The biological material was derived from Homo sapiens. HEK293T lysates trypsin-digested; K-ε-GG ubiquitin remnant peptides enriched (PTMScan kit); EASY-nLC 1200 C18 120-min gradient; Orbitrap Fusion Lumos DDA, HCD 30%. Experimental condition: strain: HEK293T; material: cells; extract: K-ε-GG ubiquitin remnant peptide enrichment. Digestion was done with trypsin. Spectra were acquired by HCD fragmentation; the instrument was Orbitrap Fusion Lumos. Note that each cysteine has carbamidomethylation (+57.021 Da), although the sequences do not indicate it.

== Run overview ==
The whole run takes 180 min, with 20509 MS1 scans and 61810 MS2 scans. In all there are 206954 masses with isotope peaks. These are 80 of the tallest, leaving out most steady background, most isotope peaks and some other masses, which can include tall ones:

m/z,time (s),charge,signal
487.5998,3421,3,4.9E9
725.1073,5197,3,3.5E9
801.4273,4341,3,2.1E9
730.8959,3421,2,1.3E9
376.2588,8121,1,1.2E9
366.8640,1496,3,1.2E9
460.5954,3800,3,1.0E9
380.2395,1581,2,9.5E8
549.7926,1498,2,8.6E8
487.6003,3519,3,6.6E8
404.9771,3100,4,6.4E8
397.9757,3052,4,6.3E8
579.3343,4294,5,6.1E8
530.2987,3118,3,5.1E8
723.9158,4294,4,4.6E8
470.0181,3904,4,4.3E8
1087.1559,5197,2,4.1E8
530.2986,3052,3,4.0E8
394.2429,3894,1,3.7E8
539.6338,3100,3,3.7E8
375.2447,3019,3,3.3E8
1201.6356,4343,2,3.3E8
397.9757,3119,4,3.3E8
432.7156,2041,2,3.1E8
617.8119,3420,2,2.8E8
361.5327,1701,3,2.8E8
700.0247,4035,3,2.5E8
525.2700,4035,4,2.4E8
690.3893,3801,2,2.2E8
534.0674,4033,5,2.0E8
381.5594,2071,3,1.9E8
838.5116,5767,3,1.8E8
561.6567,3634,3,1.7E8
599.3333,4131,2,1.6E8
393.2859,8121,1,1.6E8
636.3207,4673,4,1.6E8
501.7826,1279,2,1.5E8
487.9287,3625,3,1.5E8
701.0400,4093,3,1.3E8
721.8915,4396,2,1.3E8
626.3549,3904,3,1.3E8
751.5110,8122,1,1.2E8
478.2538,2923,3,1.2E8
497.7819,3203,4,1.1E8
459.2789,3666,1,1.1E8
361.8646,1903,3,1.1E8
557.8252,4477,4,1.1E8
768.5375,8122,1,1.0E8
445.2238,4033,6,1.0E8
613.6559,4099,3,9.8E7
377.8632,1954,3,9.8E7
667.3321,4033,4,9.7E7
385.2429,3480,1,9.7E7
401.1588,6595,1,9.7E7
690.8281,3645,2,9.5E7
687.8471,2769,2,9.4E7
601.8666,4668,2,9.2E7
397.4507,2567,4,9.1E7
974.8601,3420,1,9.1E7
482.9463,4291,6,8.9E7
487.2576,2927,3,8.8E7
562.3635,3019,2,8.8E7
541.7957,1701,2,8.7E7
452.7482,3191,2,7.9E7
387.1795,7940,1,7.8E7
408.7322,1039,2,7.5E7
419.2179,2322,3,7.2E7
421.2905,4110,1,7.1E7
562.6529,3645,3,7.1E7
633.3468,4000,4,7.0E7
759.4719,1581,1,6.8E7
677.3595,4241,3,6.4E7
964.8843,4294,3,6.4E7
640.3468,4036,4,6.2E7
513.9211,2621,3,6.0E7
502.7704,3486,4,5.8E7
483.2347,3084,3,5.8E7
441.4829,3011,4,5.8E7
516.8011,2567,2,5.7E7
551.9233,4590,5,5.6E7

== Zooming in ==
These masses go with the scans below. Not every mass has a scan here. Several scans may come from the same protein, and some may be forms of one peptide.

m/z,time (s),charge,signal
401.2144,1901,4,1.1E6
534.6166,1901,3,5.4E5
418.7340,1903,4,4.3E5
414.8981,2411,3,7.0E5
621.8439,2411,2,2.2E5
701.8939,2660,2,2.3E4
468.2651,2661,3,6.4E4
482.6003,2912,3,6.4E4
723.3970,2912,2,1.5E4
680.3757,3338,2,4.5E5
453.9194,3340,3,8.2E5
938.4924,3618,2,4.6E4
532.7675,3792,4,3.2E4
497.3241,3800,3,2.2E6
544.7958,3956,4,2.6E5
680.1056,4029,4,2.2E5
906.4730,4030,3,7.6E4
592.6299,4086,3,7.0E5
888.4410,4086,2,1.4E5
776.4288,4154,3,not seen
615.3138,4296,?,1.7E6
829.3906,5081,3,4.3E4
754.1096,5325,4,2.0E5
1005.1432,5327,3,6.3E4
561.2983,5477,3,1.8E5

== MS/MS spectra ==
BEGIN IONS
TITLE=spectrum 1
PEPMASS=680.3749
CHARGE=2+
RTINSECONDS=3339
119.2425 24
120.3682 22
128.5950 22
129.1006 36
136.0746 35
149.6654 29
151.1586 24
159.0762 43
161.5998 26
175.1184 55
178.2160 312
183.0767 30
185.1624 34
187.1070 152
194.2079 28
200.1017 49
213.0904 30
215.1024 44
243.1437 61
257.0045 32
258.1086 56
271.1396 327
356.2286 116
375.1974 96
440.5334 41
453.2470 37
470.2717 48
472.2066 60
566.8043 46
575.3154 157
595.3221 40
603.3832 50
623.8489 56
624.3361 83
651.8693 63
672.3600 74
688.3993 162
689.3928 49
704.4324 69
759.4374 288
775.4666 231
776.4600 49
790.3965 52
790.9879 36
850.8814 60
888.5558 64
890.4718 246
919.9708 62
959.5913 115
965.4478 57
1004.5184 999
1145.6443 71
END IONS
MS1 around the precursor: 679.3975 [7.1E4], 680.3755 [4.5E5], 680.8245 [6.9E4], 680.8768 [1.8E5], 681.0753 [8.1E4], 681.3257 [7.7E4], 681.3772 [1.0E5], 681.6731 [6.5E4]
Matches:
1) LK[GG]NMALSIAER | 0.99
Peak identities:
175.1184 y1
356.2286 b2
375.1974 y3
453.2470 b3-NH3
470.2717 b3
575.3154 y5
688.3993 y6
759.4374 y7
890.4718 y8
1004.5184 y9

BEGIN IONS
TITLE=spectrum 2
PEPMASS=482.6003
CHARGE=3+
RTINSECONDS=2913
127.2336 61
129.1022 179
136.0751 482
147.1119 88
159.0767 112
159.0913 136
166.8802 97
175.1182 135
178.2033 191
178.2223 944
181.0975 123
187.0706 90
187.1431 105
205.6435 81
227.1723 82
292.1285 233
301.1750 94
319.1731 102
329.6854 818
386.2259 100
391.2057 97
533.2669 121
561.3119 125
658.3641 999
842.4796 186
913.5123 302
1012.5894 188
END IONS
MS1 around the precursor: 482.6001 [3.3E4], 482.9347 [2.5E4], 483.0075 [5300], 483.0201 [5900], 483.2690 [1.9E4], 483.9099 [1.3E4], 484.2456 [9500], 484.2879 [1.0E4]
Matches:
1) AAYQVAALPK[GG]GSR | 0.99
Peak identities:
136.0751 Imm-Y
175.1182 y1
292.1285 int YQ
319.1731 y3
329.6854 y5^2
386.2259 y6^2
533.2669 b5
561.3119 y4
658.3641 y5
842.4796 y7
913.5123 y8
1012.5894 y9

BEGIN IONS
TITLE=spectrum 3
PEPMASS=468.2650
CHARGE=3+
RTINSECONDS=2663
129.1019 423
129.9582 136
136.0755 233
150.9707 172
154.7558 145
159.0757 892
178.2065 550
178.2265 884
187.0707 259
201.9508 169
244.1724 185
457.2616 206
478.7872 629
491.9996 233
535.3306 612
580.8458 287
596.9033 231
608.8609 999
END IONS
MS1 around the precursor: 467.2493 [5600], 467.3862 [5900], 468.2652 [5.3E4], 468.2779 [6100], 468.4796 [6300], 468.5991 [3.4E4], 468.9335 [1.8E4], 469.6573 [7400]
Matches:
1) DAFLK[GG]RPISNK | 0.85
Peak identities:
129.1019 y1-H2O
159.0757 a2
187.0707 b2
478.7872 y7^2
535.3306 y8^2
608.8609 y9^2

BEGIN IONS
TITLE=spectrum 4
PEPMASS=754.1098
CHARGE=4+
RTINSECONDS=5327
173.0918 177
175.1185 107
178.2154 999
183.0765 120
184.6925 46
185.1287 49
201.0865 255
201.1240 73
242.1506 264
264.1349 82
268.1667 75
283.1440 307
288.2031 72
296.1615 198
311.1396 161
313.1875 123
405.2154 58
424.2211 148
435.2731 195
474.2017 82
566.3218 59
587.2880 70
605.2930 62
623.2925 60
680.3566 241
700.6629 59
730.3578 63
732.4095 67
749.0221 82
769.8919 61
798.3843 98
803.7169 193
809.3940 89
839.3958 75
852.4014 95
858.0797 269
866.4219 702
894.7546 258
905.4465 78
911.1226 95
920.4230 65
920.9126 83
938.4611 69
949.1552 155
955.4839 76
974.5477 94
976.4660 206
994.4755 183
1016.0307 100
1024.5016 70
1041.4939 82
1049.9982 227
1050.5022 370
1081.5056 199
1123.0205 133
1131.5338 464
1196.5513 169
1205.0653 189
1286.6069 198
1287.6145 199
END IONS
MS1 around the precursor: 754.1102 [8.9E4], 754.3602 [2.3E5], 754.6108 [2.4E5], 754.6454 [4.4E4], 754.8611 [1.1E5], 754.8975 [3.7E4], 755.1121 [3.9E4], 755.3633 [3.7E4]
Matches:
1) EALQYFYFLRDEK[GG]DSQGENMFLR | 0.99
Peak identities:
173.0918 a2
175.1185 y1
183.0765 b2-H2O
185.1287 int AL
201.0865 b2
242.1506 int LQ
283.1440 int YF-CO
288.2031 y2
296.1615 b3-H2O
311.1396 int YF
313.1875 int ALQ
405.2154 int LQY
424.2211 b4-H2O
435.2731 y3
474.2017 int YFY
566.3218 y4
587.2880 b5-H2O
605.2930 b5
680.3566 y5
803.7169 y18^3
809.3940 y6
858.0797 y19^3
866.4219 y7
938.4611 y21^3
976.4660 y15^2
994.4755 y8
1041.4939 y16-NH3^2
1049.9982 y16^2
1050.5022 y16^2 13C
1081.5056 y9
1123.0205 y17-NH3^2
1131.5338 y17^2
1196.5513 y10
1205.0653 y18^2
1286.6069 y19^2

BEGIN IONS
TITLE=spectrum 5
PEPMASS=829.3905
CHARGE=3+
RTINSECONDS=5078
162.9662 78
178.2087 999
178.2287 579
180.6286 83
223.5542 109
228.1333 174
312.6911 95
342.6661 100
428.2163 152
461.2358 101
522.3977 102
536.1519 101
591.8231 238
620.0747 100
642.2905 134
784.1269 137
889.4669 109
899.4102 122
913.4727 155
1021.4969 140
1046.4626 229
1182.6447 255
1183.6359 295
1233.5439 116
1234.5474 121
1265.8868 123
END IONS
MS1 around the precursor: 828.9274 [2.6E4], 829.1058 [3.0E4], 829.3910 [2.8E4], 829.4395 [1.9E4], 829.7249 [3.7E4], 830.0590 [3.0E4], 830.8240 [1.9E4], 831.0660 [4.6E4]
Matches:
1) AQHQLGEFK[GG]TWFQEYMNSK | 0.60
Peak identities:
642.2905 y5
899.4102 y7
1046.4626 y8

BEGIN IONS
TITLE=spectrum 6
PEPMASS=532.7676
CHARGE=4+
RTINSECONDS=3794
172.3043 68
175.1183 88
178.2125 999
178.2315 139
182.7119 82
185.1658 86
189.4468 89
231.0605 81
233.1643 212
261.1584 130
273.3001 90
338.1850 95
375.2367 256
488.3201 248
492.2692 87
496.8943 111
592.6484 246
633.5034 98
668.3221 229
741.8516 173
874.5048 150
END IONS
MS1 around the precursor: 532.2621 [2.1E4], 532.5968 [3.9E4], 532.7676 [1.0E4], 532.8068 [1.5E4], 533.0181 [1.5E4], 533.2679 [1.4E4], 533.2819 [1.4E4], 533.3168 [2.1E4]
Matches: no confident match

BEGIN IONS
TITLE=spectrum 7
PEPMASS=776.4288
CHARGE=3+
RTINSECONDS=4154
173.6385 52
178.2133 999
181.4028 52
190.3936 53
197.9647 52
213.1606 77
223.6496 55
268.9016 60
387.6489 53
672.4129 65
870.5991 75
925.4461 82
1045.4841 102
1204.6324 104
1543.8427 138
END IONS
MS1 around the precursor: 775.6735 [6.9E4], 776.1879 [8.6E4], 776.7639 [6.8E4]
Matches:
1) VISTAK[GG]APGAIGPYSQAVLVDR | 0.60
Peak identities:
213.1606 b2
672.4129 y6
1204.6324 y11

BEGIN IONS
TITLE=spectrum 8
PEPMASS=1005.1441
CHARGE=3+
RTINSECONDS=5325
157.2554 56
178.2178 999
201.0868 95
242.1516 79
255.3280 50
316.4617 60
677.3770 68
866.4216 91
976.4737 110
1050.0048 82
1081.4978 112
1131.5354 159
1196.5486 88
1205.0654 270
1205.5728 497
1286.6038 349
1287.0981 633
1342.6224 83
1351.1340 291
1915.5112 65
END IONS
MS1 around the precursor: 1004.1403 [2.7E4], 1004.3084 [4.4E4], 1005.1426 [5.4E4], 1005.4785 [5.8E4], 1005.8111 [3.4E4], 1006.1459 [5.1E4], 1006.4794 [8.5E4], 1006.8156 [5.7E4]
The same neutral mass as scan 4, in a different charge state and at about the same time. The peaks in common include that scan's y7, y9, y10, y15^2, y16^2, y17^2, y18^2 and y19^2.
Matches:
1) EALQYFYFLRDEK[GG]DSQGENMFLR | 0.90
Peak identities:
201.0868 b2
866.4216 y7
976.4737 y15^2
1050.0048 y16^2
1081.4978 y9
1131.5354 y17^2
1196.5486 y10
1205.0654 y18^2
1205.5728 y18^2 13C
1286.6038 y19^2
1287.0981 y19^2 13C

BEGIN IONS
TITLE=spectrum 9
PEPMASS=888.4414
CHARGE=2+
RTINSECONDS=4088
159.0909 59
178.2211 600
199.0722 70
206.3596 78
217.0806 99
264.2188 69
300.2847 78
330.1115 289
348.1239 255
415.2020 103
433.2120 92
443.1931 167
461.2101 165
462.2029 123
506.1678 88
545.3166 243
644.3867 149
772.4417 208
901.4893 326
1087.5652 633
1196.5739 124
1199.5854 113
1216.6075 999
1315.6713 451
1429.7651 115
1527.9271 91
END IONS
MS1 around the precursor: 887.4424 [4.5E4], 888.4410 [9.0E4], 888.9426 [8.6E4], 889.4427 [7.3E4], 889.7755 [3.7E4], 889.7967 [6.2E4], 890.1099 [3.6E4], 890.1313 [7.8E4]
Matches:
1) ESMLVEWEQVK[GG]QR | 0.99
Peak identities:
159.0909 Imm-W
199.0722 b2-H2O
217.0806 b2
330.1115 b3-H2O
348.1239 b3
433.2120 a4
443.1931 b4-H2O
461.2101 b4
545.3166 y3
644.3867 y4
772.4417 y5
901.4893 y6
1087.5652 y7
1199.5854 y8-NH3
1216.6075 y8
1315.6713 y9

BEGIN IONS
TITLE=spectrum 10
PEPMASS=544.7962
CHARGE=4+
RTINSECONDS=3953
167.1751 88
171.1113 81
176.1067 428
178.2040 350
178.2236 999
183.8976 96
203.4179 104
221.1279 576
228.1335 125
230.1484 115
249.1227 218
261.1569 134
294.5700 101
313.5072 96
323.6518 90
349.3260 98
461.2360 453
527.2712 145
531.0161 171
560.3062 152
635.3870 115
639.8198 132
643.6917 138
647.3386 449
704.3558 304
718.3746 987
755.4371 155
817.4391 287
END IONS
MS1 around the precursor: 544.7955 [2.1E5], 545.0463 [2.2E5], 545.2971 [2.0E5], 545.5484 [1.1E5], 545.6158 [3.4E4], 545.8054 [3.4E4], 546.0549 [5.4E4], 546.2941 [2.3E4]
Matches:
1) FTSDTKPIINK[GG]VASVAENK | 0.55
2) FTSDTK[GG]PIINKVASVAENK | 0.35
Localization is not certain.
Peak identities (top candidate):
171.1113 int VA
221.1279 a2
228.1335 int IN
230.1484 int TK
249.1227 b2
261.1569 y2
461.2360 y4
560.3062 y5
647.3386 y6
718.3746 y7
817.4391 y8

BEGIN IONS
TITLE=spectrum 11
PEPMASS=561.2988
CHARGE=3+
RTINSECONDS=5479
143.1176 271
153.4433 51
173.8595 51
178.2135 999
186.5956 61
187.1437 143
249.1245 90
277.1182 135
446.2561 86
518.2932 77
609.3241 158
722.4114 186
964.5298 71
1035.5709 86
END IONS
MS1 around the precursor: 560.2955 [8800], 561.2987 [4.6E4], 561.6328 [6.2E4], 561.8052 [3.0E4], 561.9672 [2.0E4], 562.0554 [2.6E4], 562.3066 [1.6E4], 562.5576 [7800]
Matches:
1) GLFEEAAK[GG]LYDLAK | 0.90
Peak identities:
143.1176 a2
446.2561 y4
518.2932 y8^2
609.3241 y5
722.4114 y6
964.5298 y7
1035.5709 y8

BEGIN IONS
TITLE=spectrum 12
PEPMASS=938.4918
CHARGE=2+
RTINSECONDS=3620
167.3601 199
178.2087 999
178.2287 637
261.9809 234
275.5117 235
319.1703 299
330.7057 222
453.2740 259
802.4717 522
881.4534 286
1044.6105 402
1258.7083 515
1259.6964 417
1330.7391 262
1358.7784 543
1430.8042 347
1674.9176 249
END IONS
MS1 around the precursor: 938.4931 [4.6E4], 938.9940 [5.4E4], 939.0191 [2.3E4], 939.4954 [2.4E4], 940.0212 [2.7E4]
Matches:
1) TSQETADVK[GG]ASVLLGSR | 0.90
Peak identities:
319.1703 y3
802.4717 y8
1044.6105 y9
1258.7083 y11
1430.8042 y13

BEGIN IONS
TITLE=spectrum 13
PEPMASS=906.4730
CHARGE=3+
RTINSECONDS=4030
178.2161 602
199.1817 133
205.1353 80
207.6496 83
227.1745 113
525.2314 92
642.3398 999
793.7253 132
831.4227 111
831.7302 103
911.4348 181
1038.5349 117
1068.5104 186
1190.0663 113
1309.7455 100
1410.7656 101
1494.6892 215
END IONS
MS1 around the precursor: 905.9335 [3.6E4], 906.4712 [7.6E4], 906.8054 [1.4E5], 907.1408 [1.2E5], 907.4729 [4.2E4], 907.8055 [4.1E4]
Matches:
1) LLLK[GG]SSGQSAQLLSHEPGDPPCLR | 0.60
Peak identities:
199.1817 a2
227.1745 b2
642.3398 y5
911.4348 y8
1038.5349 b19^2
1068.5104 y20^2

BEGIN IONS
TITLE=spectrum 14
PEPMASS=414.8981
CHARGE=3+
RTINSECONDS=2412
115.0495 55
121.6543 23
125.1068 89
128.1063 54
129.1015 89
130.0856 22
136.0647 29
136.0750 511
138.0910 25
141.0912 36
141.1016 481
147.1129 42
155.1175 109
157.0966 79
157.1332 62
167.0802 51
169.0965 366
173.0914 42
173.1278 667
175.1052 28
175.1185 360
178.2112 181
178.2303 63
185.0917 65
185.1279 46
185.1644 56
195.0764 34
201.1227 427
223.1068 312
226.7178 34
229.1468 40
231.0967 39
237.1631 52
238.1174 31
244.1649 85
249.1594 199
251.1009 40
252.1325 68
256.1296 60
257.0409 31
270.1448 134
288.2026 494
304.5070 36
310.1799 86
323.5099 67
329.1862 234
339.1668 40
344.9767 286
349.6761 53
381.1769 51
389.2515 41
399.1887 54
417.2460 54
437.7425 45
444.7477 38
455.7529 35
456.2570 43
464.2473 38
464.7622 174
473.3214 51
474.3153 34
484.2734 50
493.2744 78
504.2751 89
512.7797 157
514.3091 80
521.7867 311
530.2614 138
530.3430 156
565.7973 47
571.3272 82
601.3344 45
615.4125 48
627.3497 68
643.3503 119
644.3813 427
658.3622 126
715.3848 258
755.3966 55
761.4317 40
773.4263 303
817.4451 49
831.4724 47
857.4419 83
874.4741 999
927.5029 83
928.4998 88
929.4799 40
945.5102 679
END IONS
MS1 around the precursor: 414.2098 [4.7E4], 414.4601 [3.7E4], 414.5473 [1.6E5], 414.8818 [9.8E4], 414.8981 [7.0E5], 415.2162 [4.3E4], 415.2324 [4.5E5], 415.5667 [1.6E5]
Matches:
1) LSPATENK[GG]LR | 0.99
Peak identities:
141.1016 int PA-CO
157.0966 int SP-CO
167.0802 int SP-H2O
169.0965 int PA
173.0914 int AT
173.1278 a2
175.1185 y1
185.0917 int SP
201.1227 b2
231.0967 int TE
238.1174 int SPA-H2O
252.1325 int PAT-H2O
256.1296 int SPA
270.1448 int PAT
288.2026 y2
399.1887 int PATE
437.7425 y6^2
464.2473 y7-H2O^2
512.7797 y8-H2O^2
521.7867 y8^2
530.3430 y3
627.3497 y4-NH3
644.3813 y4
773.4263 y5
857.4419 y6-NH3
874.4741 y6
927.5029 y7-H2O
928.4998 y7-H2O 13C
945.5102 y7

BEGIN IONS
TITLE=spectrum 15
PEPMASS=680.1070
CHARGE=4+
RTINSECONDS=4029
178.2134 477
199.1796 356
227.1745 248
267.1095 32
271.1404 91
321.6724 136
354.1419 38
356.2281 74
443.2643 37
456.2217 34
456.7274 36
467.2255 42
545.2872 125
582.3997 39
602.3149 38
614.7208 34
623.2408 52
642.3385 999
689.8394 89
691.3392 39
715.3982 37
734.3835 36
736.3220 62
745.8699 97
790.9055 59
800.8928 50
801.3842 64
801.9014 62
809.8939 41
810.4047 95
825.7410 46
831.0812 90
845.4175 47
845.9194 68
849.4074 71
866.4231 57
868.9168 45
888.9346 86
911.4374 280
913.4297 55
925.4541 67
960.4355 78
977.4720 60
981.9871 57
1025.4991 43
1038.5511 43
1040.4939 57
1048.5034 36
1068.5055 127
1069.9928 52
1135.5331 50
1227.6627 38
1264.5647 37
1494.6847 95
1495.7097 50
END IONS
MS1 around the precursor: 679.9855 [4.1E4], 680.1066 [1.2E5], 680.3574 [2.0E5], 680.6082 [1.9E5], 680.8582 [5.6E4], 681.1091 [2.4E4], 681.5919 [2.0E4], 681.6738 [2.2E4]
Matches:
1) LLLK[GG]SSGQSAQLLSHEPGDPPCLR | 0.90
Peak identities:
199.1796 a2
227.1745 b2
267.1095 int HE
321.6724 y5^2
354.1419 int SHE
356.2281 int LK[GG]
456.2217 y8^2
456.7274 y8^2 13C
467.2255 int LSHE
545.2872 y4
582.3997 b4
642.3385 y5
745.8699 y13^2
800.8928 y14-H2O^2
801.3842 y14-NH3^2
809.8939 y14^2
831.0812 y22^3
845.4175 y15^2
845.9194 y15^2 13C
888.9346 y16^2
911.4374 y8
1068.5055 y20^2
1227.6627 b11
1264.5647 y11

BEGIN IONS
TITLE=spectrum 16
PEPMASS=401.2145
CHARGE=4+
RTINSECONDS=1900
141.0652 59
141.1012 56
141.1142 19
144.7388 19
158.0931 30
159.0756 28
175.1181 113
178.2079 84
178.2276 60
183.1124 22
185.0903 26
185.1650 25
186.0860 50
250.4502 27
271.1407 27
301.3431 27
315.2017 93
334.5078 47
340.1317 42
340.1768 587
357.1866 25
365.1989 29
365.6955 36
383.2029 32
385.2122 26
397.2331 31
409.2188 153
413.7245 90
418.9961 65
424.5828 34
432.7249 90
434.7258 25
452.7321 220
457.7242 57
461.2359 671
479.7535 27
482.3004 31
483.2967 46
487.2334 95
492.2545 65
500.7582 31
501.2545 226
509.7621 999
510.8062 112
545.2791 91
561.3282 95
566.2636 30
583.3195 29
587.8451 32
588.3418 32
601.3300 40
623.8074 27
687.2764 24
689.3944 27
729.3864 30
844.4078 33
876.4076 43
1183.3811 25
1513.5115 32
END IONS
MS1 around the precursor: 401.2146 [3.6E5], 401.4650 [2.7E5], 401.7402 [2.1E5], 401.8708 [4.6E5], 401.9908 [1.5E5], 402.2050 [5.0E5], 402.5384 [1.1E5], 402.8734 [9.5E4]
Matches:
1) LK[GG]GTSPSSSSRPQR | 0.90
Peak identities:
158.0931 y1-NH3
175.1181 y1
334.5078 y9^3
357.1866 y6-NH3^2
365.6955 y6^2
383.2029 y3-NH3
409.2188 y7^2
452.7321 y8^2
492.2545 y9-H2O^2
501.2545 y9^2
583.3195 b5-H2O
601.3300 b5
623.8074 y12^2

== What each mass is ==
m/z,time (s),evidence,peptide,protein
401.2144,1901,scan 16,LK[GG]GTSPSSSSRPQR,NUP93
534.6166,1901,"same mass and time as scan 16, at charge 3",LK[GG]GTSPSSSSRPQR,NUP93
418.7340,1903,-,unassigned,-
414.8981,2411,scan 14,LSPATENK[GG]LR,NUP93
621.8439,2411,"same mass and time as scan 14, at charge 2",LSPATENK[GG]LR,NUP93
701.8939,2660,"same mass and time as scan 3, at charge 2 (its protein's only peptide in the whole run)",DAFLK[GG]RPISNK,ZNHIT6 (rests on one peptide)
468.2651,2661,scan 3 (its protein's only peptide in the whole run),DAFLK[GG]RPISNK,ZNHIT6 (rests on one peptide)
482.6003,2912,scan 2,AAYQVAALPK[GG]GSR,RIDA
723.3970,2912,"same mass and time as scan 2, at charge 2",AAYQVAALPK[GG]GSR,RIDA
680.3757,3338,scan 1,LK[GG]NMALSIAER,NUP93
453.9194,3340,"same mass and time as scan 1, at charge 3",LK[GG]NMALSIAER,NUP93
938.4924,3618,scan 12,TSQETADVK[GG]ASVLLGSR,NUP93
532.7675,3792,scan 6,unassigned,-
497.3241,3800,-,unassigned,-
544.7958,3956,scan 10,FTSDTKPIINK[GG]VASVAENK (site uncertain),NUP93
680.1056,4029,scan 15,LLLK[GG]SSGQSAQLLSHEPGDPPCLR,NUP93
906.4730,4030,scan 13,LLLK[GG]SSGQSAQLLSHEPGDPPCLR (uncertain),"NUP93, if the peptide is right"
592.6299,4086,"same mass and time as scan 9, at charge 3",ESMLVEWEQVK[GG]QR,NUP93
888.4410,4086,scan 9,ESMLVEWEQVK[GG]QR,NUP93
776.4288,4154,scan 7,VISTAK[GG]APGAIGPYSQAVLVDR (uncertain),"RIDA, if the peptide is right"
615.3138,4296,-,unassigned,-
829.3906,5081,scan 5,AQHQLGEFK[GG]TWFQEYMNSK (uncertain),"NUP93, if the peptide is right"
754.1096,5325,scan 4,EALQYFYFLRDEK[GG]DSQGENMFLR,NUP93
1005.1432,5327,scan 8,EALQYFYFLRDEK[GG]DSQGENMFLR,NUP93
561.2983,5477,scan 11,GLFEEAAK[GG]LYDLAK,NUP93

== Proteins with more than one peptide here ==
- Scans 1, 4, 8, 9, 10, 11, 12, 14, 15 and 16: 9 peptides of Nuclear pore complex protein Nup93 (NUP93, Q8N1F7). These scans cover residues 51-67, 131-143, 363-372, 501-524, 546-568, 601-633, 663-673 and 763-776 of its 819 residues. Scans 5 and 13 may belong here too.